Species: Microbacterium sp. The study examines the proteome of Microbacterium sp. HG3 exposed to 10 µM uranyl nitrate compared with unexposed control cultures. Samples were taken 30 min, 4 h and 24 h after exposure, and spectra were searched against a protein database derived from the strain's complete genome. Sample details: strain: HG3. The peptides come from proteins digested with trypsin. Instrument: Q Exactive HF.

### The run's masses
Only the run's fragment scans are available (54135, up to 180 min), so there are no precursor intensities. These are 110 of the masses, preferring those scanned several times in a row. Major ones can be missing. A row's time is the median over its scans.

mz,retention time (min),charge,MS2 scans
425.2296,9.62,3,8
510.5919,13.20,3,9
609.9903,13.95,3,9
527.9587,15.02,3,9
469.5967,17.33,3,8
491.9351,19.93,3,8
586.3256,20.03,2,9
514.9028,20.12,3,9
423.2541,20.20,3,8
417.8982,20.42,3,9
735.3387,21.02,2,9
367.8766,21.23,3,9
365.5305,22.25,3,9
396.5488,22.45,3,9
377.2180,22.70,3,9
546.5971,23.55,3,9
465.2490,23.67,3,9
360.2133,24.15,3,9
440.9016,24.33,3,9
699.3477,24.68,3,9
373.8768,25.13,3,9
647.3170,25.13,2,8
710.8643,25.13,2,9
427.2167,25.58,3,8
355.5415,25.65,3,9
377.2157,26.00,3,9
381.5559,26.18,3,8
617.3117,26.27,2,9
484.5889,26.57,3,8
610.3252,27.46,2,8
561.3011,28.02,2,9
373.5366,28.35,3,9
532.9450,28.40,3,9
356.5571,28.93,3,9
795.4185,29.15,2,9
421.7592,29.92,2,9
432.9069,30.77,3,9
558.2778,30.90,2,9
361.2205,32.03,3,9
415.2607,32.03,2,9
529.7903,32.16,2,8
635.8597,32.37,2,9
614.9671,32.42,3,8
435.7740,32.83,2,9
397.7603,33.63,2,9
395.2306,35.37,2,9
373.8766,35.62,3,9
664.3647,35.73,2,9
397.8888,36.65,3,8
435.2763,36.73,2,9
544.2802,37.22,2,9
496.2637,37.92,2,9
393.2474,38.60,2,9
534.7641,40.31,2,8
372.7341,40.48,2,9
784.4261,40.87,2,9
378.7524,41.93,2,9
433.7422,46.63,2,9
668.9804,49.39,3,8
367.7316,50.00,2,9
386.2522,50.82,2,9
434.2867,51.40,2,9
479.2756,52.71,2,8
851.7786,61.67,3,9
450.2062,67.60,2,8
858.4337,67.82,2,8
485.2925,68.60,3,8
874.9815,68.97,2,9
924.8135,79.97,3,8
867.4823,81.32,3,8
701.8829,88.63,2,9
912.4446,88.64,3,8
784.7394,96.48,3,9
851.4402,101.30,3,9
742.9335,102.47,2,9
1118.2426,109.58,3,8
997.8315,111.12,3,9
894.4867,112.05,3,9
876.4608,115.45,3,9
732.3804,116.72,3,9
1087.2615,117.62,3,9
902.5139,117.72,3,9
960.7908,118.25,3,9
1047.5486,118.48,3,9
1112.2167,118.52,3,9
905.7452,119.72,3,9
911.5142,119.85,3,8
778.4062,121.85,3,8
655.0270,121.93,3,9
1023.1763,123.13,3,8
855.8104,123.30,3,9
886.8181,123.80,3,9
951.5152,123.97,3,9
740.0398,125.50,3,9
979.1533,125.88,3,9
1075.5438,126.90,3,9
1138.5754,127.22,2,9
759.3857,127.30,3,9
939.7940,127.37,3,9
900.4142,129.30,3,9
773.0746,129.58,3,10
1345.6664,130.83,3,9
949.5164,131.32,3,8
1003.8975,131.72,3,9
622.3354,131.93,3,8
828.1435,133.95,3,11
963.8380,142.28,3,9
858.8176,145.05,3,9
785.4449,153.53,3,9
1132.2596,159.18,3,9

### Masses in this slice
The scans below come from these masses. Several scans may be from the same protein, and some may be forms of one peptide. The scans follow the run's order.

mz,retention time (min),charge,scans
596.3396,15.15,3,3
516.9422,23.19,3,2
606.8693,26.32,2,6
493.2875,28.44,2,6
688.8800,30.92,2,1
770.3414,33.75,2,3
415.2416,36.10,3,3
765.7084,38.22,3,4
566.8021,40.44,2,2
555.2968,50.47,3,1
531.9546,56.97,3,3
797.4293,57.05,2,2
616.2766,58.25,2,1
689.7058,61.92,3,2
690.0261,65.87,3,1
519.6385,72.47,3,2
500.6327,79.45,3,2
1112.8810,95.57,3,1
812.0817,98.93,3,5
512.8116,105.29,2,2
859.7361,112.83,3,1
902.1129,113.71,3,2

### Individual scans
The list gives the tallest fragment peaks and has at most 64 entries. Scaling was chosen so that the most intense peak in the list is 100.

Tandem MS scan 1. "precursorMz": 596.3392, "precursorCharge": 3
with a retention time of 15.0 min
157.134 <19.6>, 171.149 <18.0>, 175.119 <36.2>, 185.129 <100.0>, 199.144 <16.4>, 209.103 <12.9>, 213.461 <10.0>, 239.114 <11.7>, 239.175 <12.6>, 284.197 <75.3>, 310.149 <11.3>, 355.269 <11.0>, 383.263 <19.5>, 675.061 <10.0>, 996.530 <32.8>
Possible peptides:
#1 LAVVVTHAPAGAANPSRR (probable, 90%)
Labelled peaks: 175.119 y1 | 996.530 y10 | 185.129 b2 | 284.197 b3 | 383.263 b4 | 157.134 a2 | 355.269 a4 | 171.149 internal VV-CO | 199.144 internal VV | 209.103 internal HA | 239.114 internal TH | 310.149 internal THA

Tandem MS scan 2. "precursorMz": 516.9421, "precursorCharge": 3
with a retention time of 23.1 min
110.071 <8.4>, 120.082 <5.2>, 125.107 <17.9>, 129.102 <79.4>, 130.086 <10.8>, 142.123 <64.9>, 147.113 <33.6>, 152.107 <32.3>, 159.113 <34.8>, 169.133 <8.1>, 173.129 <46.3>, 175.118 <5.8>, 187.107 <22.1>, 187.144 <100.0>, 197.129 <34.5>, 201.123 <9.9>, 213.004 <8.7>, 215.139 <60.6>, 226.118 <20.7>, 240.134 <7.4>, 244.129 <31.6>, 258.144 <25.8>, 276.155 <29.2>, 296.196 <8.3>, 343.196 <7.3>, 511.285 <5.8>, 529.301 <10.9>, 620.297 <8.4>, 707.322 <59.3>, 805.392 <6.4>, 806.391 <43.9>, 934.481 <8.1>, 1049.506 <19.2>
Possible peptides:
#1 LTVSVDKVSGSAEQ(deam)K (secure, 99%)
Source protein: 50S ribosomal protein L15 (rplO, A0ACD4B4E9, Microbacterium maritypicum)
Labelled peaks: 147.113 y1 | 276.155 y2 | 620.297 y6 | 707.322 y7 | 806.391 y8 | 934.481 y9 | 1049.506 y10 | 215.139 b2 | 129.102 y1-H2O | 130.086 y1-NH3 | 258.144 y2-H2O | 197.129 b2-H2O | 296.196 b3-H2O | 187.144 a2 | 159.113 internal VS-CO | 173.129 internal TV-CO | 187.107 internal VS | 201.123 internal TV | 244.129 internal DK | 343.196 internal VDK

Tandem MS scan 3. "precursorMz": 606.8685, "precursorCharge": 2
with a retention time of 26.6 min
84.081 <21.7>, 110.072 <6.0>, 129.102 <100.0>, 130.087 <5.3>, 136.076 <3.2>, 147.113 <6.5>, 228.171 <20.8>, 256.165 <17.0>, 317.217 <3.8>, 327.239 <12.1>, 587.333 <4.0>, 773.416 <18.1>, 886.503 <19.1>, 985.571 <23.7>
Possible peptides:
#1 VKVLGNGDIAVK (probable, 90%)
Source protein: 50S ribosomal protein L15 (rplO, A0ACD4B4E9, Microbacterium maritypicum)
Labelled peaks: 147.113 y1 | 317.217 y3 | 773.416 y8 | 886.503 y9 | 985.571 y10 | 228.171 b2 | 327.239 b3 | 129.102 y1-H2O | 130.087 y1-NH3 | 84.081 imm(K-NH3)

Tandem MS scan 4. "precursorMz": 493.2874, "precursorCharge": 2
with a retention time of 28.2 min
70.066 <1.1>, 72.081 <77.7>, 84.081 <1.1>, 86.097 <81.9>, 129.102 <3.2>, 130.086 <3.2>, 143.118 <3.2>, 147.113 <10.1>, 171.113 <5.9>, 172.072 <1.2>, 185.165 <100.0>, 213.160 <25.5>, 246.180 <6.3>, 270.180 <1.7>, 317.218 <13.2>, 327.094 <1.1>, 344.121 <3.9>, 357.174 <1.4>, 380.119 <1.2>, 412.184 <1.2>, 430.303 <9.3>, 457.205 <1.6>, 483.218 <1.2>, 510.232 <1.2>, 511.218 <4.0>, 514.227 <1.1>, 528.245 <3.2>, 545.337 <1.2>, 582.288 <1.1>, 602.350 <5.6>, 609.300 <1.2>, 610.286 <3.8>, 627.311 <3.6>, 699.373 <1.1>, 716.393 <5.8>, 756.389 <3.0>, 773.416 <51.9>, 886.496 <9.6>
Against scan 3, this peptide measures about 227.16 Da lighter. The peaks in common include scan 3's y1, y3, y8 and y9.
Possible peptides:
#1 VLGNGDIAVK (secure, 99%)
Source protein: 50S ribosomal protein L15 (rplO, A0ACD4B4E9, Microbacterium maritypicum)
Labelled peaks: 147.113 y1 | 246.180 y2 | 317.218 y3 | 430.303 y4 | 602.350 y6 | 716.393 y7 | 773.416 y8 | 886.496 y9 | 213.160 b2 | 270.180 b3 | 129.102 y1-H2O | 130.086 y1-NH3 | 699.373 y7-NH3 | 756.389 y8-NH3 | 185.165 a2 | 143.118 internal LG-CO | 171.113 internal LG | 172.072 internal GN | 344.121 internal GNGD | 357.174 internal GDIA | 72.081 imm(V) | 84.081 imm(K-NH3) | 86.097 imm(L/I)

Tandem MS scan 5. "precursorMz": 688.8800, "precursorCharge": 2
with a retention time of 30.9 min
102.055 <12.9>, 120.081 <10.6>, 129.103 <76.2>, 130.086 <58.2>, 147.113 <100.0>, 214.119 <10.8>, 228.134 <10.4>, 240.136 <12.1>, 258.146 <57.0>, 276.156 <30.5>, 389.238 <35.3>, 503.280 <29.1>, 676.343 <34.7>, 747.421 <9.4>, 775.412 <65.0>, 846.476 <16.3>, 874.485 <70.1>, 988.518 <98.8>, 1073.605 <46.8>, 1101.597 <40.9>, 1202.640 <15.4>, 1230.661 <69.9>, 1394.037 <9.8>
Possible peptides:
#1 RVEYQVVNLEK (secure, 99%)
Source protein: 50S ribosomal protein L15 (rplO, A0ACD4B4E9, Microbacterium maritypicum)
Labelled peaks: 147.113 y1 | 276.156 y2 | 389.238 y3 | 503.280 y4 | 676.343 b5 | 775.412 b6 | 874.485 b7 | 988.518 b8 | 1101.597 b9 | 1230.661 b10 | 129.103 y1-H2O | 130.086 y1-NH3 | 258.146 y2-H2O | 1202.640 y10-H2O | 747.421 a6 | 1073.605 a9 | 214.119 internal VN | 228.134 internal QV | 102.055 imm(E)

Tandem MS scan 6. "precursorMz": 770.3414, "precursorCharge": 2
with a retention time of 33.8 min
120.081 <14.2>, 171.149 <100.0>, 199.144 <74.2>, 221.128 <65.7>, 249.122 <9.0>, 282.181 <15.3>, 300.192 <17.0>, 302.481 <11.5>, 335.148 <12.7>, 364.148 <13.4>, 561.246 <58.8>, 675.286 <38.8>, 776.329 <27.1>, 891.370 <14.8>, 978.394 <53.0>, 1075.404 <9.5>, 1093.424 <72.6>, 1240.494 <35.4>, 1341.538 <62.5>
Possible peptides:
#1 VVTFDSDTNPEC(cam)R (secure, 99%)
Labelled peaks: 335.148 y2 | 561.246 y4 | 675.286 y5 | 776.329 y6 | 891.370 y7 | 978.394 y8 | 1093.424 y9 | 1240.494 y10 | 1341.538 y11 | 199.144 b2 | 300.192 b3 | 1075.404 y9-H2O | 282.181 b3-H2O | 171.149 a2 | 221.128 internal TF-CO | 249.122 internal TF | 364.148 internal TFD | 120.081 imm(F)

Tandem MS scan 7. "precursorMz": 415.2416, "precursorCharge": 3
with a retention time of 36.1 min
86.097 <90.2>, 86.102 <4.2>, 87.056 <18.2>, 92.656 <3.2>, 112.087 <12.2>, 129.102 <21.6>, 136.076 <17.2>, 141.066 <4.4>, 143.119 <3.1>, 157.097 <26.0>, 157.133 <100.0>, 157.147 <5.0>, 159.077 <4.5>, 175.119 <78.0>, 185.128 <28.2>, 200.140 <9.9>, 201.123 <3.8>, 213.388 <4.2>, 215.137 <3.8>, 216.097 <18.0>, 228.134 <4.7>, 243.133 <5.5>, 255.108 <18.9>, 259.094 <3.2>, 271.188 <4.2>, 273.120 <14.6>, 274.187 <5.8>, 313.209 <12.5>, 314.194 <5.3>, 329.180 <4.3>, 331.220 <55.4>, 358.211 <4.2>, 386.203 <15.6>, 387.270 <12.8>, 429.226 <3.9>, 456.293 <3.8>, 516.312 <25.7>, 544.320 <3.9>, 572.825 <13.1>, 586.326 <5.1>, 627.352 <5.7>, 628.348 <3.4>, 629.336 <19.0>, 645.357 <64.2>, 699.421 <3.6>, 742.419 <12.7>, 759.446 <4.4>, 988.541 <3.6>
Possible peptides:
#1 VGTNLLSIDRR (secure, 99%)
Source protein: Methionine aminopeptidase (map_2, A0A4Y4B6L1, Microbacterium maritypicum)
Labelled peaks: 175.119 y1 | 331.220 y2 | 759.446 y6 | 572.825 y10++ | 157.097 b2 | 313.209 y2-H2O | 314.194 y2-NH3 | 628.348 y5-H2O | 629.336 y5-NH3 | 742.419 y6-NH3 | 129.102 a2 | 141.066 internal GT-H2O | 159.077 internal GT | 200.140 internal NL-CO | 201.123 internal LS | 216.097 internal TN | 228.134 internal NL | 255.108 internal GTN-H2O | 273.120 internal GTN | 329.180 internal TNL | 386.203 internal GTNL | 86.097 imm(L/I) | 87.056 imm(N) | 112.087 imm(R-NH3)

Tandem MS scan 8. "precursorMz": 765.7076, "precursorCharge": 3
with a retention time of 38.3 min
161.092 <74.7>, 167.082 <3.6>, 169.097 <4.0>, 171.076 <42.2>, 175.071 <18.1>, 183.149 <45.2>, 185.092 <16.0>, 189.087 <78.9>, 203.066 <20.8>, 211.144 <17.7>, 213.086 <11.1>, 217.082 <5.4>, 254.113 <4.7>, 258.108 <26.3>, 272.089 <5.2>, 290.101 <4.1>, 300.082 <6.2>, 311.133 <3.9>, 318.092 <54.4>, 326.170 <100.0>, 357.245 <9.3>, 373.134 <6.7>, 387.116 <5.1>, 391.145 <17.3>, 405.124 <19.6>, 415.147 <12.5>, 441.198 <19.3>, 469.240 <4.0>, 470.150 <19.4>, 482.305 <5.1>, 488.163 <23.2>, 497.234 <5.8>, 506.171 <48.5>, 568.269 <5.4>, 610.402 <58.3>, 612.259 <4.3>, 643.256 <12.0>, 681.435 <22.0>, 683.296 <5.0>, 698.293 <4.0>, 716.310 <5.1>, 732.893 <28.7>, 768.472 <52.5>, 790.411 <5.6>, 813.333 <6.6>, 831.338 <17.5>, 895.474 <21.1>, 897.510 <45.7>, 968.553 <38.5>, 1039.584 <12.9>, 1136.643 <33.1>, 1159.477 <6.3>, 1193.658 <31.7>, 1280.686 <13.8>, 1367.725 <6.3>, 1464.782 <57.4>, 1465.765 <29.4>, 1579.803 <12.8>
Possible peptides:
#1 TSSDDPIDPSSGPAAESAPRPLK (secure, 99%)
Labelled peaks: 357.245 y3 | 610.402 y5 | 681.435 y6 | 768.472 y7 | 897.510 y8 | 968.553 y9 | 1039.584 y10 | 1136.643 y11 | 1193.658 y12 | 1280.686 y13 | 1367.725 y14 | 1464.782 y15 | 732.893 y15++ | 1579.803 y16 | 790.411 y16++ | 895.474 y18++ | 189.087 b2 | 391.145 b4 | 506.171 b5 | 716.310 b7 | 831.338 b8 | 1159.477 b12 | 171.076 b2-H2O | 258.108 b3-H2O | 373.134 b4-H2O | 488.163 b5-H2O | 698.293 b7-H2O | 813.333 b8-H2O | 161.092 a2 | 167.082 internal PS-H2O | 169.097 internal PA | 175.071 internal SS | 183.149 internal PI-CO | 185.092 internal PS | 203.066 internal SD | 211.144 internal PI | 213.086 internal DP | 217.082 internal ES | 300.082 internal SDD-H2O | 318.092 internal SDD | 326.170 internal DPI | 405.124 internal SSDD | 415.147 internal SDDP | 441.198 internal DDPI | 497.234 internal PSSGPA

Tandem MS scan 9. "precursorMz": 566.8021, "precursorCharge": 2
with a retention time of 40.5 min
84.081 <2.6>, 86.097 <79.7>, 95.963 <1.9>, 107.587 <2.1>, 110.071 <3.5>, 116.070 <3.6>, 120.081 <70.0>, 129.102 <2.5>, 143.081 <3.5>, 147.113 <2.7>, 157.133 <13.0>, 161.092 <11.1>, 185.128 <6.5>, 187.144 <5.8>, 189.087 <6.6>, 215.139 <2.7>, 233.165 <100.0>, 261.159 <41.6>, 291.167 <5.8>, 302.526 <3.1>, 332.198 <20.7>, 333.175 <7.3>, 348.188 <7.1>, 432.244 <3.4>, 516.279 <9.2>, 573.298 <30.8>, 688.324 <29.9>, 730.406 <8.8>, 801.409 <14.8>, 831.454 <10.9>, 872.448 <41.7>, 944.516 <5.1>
Possible peptides:
#1 FIAIDGPAGSGK (secure, 99%)
Source protein: Cytidylate kinase (cmk, A0AAD3X681, Microbacterium maritypicum)
Labelled peaks: 147.113 y1 | 291.167 y3 | 348.188 y4 | 516.279 y6 | 573.298 y7 | 688.324 y8 | 801.409 y9 | 872.448 y10 | 261.159 b2 | 332.198 b3 | 129.102 y1-H2O | 233.165 a2 | 157.133 internal IA-CO | 185.128 internal IA | 84.081 imm(K-NH3) | 86.097 imm(L/I) | 120.081 imm(F)

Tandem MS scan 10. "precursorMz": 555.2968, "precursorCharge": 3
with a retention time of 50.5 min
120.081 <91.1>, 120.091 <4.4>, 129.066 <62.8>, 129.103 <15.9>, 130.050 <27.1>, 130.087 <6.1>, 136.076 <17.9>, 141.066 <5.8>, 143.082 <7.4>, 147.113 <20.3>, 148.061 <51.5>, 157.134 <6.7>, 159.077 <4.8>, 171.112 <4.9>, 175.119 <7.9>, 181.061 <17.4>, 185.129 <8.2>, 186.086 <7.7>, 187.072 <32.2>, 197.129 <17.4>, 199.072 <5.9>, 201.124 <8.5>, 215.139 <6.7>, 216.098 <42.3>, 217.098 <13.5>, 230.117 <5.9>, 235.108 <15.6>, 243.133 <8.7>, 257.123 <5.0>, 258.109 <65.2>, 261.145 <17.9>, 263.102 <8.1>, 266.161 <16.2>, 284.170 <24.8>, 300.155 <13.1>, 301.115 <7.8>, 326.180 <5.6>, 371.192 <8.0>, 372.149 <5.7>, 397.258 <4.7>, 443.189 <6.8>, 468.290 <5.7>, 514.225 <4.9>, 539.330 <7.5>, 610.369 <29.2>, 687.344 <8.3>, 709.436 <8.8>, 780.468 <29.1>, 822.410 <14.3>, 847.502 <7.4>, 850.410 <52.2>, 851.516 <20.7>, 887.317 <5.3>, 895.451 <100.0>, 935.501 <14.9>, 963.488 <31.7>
Possible peptides:
#1 AGELAGENAAAVAAALHK (secure, 99%)
Source protein: Cytidylate kinase (cmk, A0AAD3X681, Microbacterium maritypicum)
Labelled peaks: 147.113 y1 | 284.170 y2 | 397.258 y3 | 468.290 y4 | 539.330 y5 | 610.369 y6 | 709.436 y7 | 780.468 y8 | 851.516 y9 | 129.066 b2 | 258.109 b3 | 371.192 b4 | 129.103 y1-H2O | 130.087 y1-NH3 | 266.161 y2-H2O | 230.117 a3 | 257.123 internal NAA | 300.155 internal GEL | 301.115 internal GEN | 372.149 internal AGEN
Probably co-isolated: SQSLRDYLE [z=2] - 148.061 y1 | 216.098 b2 | 261.145 y2 | 687.344 b6 | 850.410 b7 | 895.451 y7 | 963.488 b8

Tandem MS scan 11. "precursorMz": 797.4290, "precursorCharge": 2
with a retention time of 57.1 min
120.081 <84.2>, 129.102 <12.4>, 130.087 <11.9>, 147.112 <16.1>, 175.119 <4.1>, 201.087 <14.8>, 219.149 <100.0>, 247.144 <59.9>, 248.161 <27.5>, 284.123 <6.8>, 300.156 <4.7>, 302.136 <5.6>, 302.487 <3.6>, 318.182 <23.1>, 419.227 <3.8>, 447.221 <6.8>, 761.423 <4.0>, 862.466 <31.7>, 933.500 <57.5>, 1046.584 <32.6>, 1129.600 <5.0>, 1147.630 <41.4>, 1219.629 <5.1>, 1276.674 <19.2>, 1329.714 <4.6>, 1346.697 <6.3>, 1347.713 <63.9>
Possible peptides:
#1 FVAETLATLRDETK (secure, 99%)
Source protein: Methionine aminopeptidase (map_2, A0A4Y4B6L1, Microbacterium maritypicum)
Labelled peaks: 147.112 y1 | 248.161 y2 | 862.466 y7 | 933.500 y8 | 1046.584 y9 | 1147.630 y10 | 1276.674 y11 | 1347.713 y12 | 247.144 b2 | 318.182 b3 | 447.221 b4 | 1346.697 b12 | 129.102 y1-H2O | 130.087 y1-NH3 | 219.149 a2 | 419.227 a4 | 201.087 internal AE | 284.123 internal AET-H2O | 300.156 internal VAE | 302.136 internal AET | 120.081 imm(F)

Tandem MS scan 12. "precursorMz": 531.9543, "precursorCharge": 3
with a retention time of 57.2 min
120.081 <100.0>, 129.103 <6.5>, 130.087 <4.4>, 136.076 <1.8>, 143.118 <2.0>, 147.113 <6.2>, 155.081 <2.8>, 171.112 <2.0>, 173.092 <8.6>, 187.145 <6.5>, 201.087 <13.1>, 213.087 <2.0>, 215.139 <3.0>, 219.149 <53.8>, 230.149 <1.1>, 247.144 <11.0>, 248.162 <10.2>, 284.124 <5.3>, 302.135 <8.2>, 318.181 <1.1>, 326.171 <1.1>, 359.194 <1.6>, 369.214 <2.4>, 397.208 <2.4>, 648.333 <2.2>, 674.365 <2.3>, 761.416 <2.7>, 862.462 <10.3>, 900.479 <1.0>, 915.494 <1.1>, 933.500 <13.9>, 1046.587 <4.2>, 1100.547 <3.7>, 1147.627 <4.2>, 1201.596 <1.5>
The same neutral mass as scan 11, at another charge and at about the same time. Recurring here: scan 11's b2, b3, y1, y2, y7, y8, y9 and y10.
Possible peptides:
#1 FVAETLATLRDETK (secure, 99%)
Source protein: Methionine aminopeptidase (map_2, A0A4Y4B6L1, Microbacterium maritypicum)
Labelled peaks: 147.113 y1 | 248.162 y2 | 648.333 y5 | 761.416 y6 | 862.462 y7 | 933.500 y8 | 1046.587 y9 | 1147.627 y10 | 674.365 y12++ | 247.144 b2 | 318.181 b3 | 129.103 y1-H2O | 130.087 y1-NH3 | 230.149 y2-H2O | 359.194 y3-H2O | 915.494 y8-H2O | 219.149 a2 | 143.118 internal VA-CO | 155.081 internal AT-H2O | 171.112 internal VA | 173.092 internal AT | 187.145 internal TL-CO | 201.087 internal AE | 215.139 internal TL | 284.124 internal AET-H2O | 302.135 internal AET | 120.081 imm(F)

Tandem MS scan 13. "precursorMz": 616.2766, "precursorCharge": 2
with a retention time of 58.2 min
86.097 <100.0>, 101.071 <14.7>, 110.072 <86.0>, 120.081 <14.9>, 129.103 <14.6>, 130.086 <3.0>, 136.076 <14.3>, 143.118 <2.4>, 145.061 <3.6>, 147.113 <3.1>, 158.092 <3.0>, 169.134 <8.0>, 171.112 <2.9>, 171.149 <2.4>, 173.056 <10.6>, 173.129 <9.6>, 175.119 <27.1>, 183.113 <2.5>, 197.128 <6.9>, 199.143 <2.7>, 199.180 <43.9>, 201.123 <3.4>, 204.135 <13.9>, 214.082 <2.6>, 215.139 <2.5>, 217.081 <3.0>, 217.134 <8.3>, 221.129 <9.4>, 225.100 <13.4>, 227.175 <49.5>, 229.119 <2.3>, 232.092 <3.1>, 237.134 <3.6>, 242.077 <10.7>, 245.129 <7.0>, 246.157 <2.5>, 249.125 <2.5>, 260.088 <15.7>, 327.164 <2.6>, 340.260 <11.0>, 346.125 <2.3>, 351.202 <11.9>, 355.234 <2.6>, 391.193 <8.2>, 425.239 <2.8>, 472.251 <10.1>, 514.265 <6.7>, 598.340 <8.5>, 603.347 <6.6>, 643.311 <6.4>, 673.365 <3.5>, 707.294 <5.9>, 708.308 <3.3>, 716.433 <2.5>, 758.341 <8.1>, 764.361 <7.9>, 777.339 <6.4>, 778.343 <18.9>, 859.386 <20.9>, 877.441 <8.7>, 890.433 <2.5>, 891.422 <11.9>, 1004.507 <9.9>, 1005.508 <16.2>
Possible peptides:
#1 DGSLTDEYFGK (secure, 99%)
Labelled peaks: 147.113 y1 | 204.135 y2 | 351.202 y3 | 514.265 y4 | 643.311 y5 | 758.341 y6 | 859.386 y7 | 173.056 b2 | 260.088 b3 | 129.103 y1-H2O | 130.086 y1-NH3 | 242.077 b3-H2O | 145.061 a2 | 232.092 a3 | 346.125 internal TDE | 86.097 imm(L/I) | 120.081 imm(F) | 136.076 imm(Y)

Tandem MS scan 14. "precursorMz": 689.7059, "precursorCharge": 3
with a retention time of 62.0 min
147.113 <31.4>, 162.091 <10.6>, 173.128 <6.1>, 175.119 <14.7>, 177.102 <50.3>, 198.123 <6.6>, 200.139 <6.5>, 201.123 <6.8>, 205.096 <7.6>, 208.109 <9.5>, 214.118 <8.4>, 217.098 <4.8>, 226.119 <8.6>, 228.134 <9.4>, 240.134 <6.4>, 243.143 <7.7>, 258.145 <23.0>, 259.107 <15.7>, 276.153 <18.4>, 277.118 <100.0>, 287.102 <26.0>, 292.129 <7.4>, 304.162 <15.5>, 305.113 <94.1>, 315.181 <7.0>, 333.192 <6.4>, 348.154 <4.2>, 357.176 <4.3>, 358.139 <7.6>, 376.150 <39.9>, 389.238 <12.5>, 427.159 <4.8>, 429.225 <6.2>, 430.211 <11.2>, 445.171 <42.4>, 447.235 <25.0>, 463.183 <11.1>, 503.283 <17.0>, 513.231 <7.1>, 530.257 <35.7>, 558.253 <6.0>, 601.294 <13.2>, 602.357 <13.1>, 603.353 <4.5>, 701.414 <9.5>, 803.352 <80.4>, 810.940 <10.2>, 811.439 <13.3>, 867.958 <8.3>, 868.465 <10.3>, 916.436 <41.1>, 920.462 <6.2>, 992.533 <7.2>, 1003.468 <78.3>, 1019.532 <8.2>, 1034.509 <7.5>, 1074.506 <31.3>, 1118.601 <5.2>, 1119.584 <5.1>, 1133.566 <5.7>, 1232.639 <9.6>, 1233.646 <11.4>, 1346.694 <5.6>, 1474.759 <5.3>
Relative to scan 5, this peptide measures about 690.35 Da heavier. Shared peaks include that scan's y1, y2, y3 and y4.
Possible peptides:
#1 GFKNPFRVEYQVVNLEK (secure, 99%)
Source protein: 50S ribosomal protein L15 (rplO, A0ACD4B4E9, Microbacterium maritypicum)
Labelled peaks: 147.113 y1 | 276.153 y2 | 389.238 y3 | 503.283 y4 | 602.357 y5 | 701.414 y6 | 992.533 y8 | 810.940 y13++ | 867.958 y14++ | 205.096 b2 | 333.192 b3 | 447.235 b4 | 258.145 y2-H2O | 243.143 y4-H2O++ | 315.181 b3-H2O | 429.225 b4-H2O | 430.211 b4-NH3 | 177.102 a2 | 357.176 internal NLE | 811.439 y13++ 13C | 868.465 y14++ 13C

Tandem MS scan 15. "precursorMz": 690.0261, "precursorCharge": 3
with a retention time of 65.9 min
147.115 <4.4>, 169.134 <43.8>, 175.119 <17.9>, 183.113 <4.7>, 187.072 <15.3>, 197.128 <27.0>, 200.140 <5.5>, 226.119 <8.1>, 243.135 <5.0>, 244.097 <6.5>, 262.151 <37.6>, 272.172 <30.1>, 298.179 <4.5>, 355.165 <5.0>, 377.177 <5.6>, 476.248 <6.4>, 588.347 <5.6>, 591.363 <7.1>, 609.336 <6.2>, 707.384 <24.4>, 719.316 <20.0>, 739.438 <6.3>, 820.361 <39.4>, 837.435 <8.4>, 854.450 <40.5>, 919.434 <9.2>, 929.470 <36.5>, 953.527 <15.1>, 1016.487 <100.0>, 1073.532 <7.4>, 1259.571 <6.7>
Possible peptides:
#1 QHAVSLAFVVPVTGTC(cam)EPR (secure, 98%)
Source protein: NUDIX hydrolase family protein (NMQ05_15010, A0ACD4B4R2, Microbacterium maritypicum)
Labelled peaks: 175.119 y1 | 272.172 y2 | 719.316 y6 | 820.361 y7 | 919.434 y8 | 1016.487 y9 | 707.384 b7 | 854.450 b8 | 953.527 b9 | 837.435 b8-NH3 | 169.134 internal VP-CO | 197.128 internal VP | 298.179 internal PVT
Probably co-isolated: QVLEGVIAGEGSPQEVVDSR [z=3] - 262.151 y2 | 377.177 y3 | 476.248 y4 | 739.438 b7 | 929.470 y8

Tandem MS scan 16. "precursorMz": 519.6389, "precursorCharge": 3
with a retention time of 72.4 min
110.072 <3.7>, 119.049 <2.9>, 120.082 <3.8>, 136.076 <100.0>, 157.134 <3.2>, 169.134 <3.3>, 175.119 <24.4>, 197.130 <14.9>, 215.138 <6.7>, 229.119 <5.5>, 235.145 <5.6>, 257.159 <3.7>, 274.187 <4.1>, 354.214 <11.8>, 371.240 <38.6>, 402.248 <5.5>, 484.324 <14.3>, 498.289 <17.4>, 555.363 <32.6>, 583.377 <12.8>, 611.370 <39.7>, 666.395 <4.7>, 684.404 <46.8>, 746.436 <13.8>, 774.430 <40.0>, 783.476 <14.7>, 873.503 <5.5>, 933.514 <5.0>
Possible peptides:
#1 RLPMLYVEAIPVR (probable, 95%)
Source protein: NUDIX hydrolase family protein (NMQ05_15010, A0ACD4B4R2, Microbacterium maritypicum)
Labelled peaks: 175.119 y1 | 274.187 y2 | 371.240 y3 | 484.324 y4 | 555.363 y5 | 684.404 y6 | 783.476 y7 | 498.289 b4 | 611.370 b5 | 774.430 b6 | 873.503 b7 | 257.159 y2-NH3 | 354.214 y3-NH3 | 666.395 y6-H2O | 583.377 a5 | 746.436 a6 | 169.134 internal PV-CO | 197.130 internal PV | 229.119 internal VE | 136.076 imm(Y)

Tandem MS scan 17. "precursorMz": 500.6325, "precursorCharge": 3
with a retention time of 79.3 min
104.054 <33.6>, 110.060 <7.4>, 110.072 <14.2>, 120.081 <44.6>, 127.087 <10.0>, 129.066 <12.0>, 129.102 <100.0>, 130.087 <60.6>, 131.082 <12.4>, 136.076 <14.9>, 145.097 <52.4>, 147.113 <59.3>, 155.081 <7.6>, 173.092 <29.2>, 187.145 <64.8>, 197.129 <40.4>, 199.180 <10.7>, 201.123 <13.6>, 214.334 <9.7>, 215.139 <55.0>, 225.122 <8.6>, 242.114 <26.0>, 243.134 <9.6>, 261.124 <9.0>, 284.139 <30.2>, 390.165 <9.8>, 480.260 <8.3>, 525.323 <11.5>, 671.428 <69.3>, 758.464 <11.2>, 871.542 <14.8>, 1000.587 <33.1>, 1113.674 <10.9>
Possible peptides:
#1 ATTLIESLPWLKK (secure, 99%)
Source protein: Acetylglutamate kinase (argB, A0ACD4B9X3, Microbacterium maritypicum)
Labelled peaks: 147.113 y1 | 671.428 y5 | 871.542 y7 | 1000.587 y8 | 1113.674 y9 | 173.092 b2 | 129.102 y1-H2O | 130.087 y1-NH3 | 155.081 b2-H2O | 145.097 a2 | 525.323 internal PWLK

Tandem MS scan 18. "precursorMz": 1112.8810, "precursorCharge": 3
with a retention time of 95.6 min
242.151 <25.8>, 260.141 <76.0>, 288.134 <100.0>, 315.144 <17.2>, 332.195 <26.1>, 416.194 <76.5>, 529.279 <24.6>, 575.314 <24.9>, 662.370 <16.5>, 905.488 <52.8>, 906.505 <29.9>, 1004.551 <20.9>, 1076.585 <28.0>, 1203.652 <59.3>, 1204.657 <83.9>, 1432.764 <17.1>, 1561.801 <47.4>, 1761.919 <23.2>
Possible peptides:
#1 TWQLSTVQVDPNLPERFDLEFMDKDGQK (uncertain, 60%)
#2 anything else (uncertain, 40%)
Labelled peaks: 332.195 y3 | 575.314 y5 | 288.134 b2 | 416.194 b3 | 529.279 b4 | 1561.801 b14-H2O | 260.141 a2 | 242.151 internal QL | 315.144 internal WQ

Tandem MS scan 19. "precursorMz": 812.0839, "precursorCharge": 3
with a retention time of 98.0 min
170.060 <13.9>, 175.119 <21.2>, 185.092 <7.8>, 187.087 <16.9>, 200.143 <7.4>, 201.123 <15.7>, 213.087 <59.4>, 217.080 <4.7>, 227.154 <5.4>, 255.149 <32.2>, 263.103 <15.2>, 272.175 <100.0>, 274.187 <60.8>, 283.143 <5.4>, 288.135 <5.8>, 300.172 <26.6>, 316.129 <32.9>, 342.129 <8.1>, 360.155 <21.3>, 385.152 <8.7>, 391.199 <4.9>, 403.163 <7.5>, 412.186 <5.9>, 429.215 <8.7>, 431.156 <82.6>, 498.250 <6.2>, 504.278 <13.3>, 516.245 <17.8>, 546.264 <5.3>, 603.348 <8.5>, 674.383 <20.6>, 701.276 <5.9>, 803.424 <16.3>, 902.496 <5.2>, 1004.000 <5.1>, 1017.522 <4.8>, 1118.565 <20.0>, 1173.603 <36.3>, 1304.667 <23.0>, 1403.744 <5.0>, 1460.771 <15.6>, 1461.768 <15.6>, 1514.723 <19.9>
Possible peptides:
#1 WIEPDPVHGVSVTDVEAVLSER (secure, 99%)
Labelled peaks: 175.119 y1 | 391.199 y3 | 504.278 y4 | 603.348 y5 | 674.383 y6 | 803.424 y7 | 902.496 y8 | 1017.522 y9 | 1118.565 y10 | 1304.667 y12 | 1403.744 y13 | 1460.771 y14 | 300.172 b2 | 429.215 b3 | 516.245 b9++ | 1514.723 b14-H2O | 272.175 a2 | 185.092 internal PD-CO | 201.123 internal VT | 213.087 internal PD | 217.080 internal TD | 342.129 internal EPD | 546.264 internal PDPVH | 1461.768 y14 13C

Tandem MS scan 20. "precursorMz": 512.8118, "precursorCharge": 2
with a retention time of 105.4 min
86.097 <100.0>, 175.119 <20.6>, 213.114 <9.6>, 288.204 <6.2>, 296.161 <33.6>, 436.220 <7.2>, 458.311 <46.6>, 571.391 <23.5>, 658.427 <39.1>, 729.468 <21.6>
Possible peptides:
#1 (pyro)-QALASLGLLR (secure, 99%)
Source protein: NUDIX hydrolase family protein (NMQ05_15010, A0ACD4B4R2, Microbacterium maritypicum)
Labelled peaks: 175.119 y1 | 288.204 y2 | 458.311 y4 | 571.391 y5 | 658.427 y6 | 729.468 y7 | 296.161 b3 | 436.220 b5-H2O | 86.097 imm(L/I)

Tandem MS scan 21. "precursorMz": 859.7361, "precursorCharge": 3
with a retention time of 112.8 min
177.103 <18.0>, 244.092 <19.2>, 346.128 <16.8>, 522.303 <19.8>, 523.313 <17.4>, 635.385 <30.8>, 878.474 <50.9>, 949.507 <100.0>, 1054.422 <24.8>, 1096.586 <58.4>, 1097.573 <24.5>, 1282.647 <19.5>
Possible peptides:
#1 YGGNAM(ox)VSEELQDAFAQDIAYLR (probable, 90%)
Source protein: Acetylglutamate kinase (argB, A0ACD4B9X3, Microbacterium maritypicum)
Labelled peaks: 522.303 y4 | 635.385 y5 | 878.474 y7 | 949.507 y8 | 1096.586 y9 | 1282.647 y11 | 1054.422 b10 | 244.092 internal QD | 346.128 internal SEE

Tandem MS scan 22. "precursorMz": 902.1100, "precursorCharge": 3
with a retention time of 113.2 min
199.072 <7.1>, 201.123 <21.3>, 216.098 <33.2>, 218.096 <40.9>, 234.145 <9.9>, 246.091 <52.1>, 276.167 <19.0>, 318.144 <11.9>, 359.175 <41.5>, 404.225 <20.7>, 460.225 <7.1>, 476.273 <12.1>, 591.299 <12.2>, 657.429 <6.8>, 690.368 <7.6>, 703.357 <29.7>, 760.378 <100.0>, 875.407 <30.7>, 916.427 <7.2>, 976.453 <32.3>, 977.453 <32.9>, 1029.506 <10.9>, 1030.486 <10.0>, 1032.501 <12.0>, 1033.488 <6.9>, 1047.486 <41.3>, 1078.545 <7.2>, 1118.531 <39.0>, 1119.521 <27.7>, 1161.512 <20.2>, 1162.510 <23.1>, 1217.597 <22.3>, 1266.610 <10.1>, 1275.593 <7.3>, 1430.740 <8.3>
Possible peptides: none found
Some peaks fit a peptide that may have been co-isolated: NMITGAAQMDGAILVVAATDGPMAQTR [z=3] - 246.091 b2 | 276.167 y2 | 359.175 b3 | 404.225 y3 | 460.225 b4 | 703.357 y6 | 760.378 y7 | 875.407 y8 | 976.453 y9 | 1047.486 y10 | 1118.531 y11 | 1217.597 y12

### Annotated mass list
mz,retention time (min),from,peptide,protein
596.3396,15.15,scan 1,LAVVVTHAPAGAANPSRR,-
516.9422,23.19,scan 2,LTVSVDKVSGSAEQ(deam)K,rplO
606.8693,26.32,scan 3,VKVLGNGDIAVK,rplO
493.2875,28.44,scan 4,VLGNGDIAVK,rplO
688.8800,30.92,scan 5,RVEYQVVNLEK,rplO
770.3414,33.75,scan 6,VVTFDSDTNPEC(cam)R,-
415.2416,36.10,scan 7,VGTNLLSIDRR,Methionine aminopeptidase (A0A4Y4B6L1)
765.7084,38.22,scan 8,TSSDDPIDPSSGPAAESAPRPLK,-
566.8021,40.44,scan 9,FIAIDGPAGSGK,cmk
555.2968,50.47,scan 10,AGELAGENAAAVAAALHK,cmk
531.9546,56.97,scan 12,FVAETLATLRDETK,Methionine aminopeptidase (A0A4Y4B6L1)
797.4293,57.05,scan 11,FVAETLATLRDETK,Methionine aminopeptidase (A0A4Y4B6L1)
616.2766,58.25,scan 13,DGSLTDEYFGK,-
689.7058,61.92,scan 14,GFKNPFRVEYQVVNLEK,rplO
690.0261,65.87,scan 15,QHAVSLAFVVPVTGTC(cam)EPR,NUDIX hydrolase family protein (A0ACD4B4R2)
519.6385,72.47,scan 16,RLPMLYVEAIPVR,NUDIX hydrolase family protein (A0ACD4B4R2)
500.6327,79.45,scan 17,ATTLIESLPWLKK,argB
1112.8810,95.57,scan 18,TWQLSTVQVDPNLPERFDLEFMDKDGQK (uncertain),-
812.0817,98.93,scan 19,WIEPDPVHGVSVTDVEAVLSER,-
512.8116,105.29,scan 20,(pyro)-QALASLGLLR,NUDIX hydrolase family protein (A0ACD4B4R2)
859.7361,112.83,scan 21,YGGNAM(ox)VSEELQDAFAQDIAYLR,argB
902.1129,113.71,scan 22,no label,-

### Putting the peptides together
- Scans 2, 3, 4, 5 and 14: 5 peptides of 50S ribosomal protein L15 (rplO, A0ACD4B4E9, Microbacterium maritypicum). These scans cover residues 132-148 and 176-202 of its 211 residues.
- Scans 7, 11 and 12: 2 peptides of Methionine aminopeptidase (map_2, A0A4Y4B6L1, Microbacterium maritypicum). These scans cover residues 19-43 of its 260 residues.
- Scans 9 and 10: 2 peptides of Cytidylate kinase (cmk, A0AAD3X681, Microbacterium maritypicum). These scans cover residues 19-30 and 174-191 of its 239 residues.
- Scans 15, 16 and 20: 3 peptides of NUDIX hydrolase family protein (NMQ05_15010, A0ACD4B4R2, Microbacterium maritypicum). These scans cover residues 46-58, 141-159 and 192-201 of its 201 residues.
- Scans 17 and 21: 2 peptides of Acetylglutamate kinase (argB, A0ACD4B9X3, Microbacterium maritypicum). These scans cover residues 16-28 and 38-60 of its 305 residues.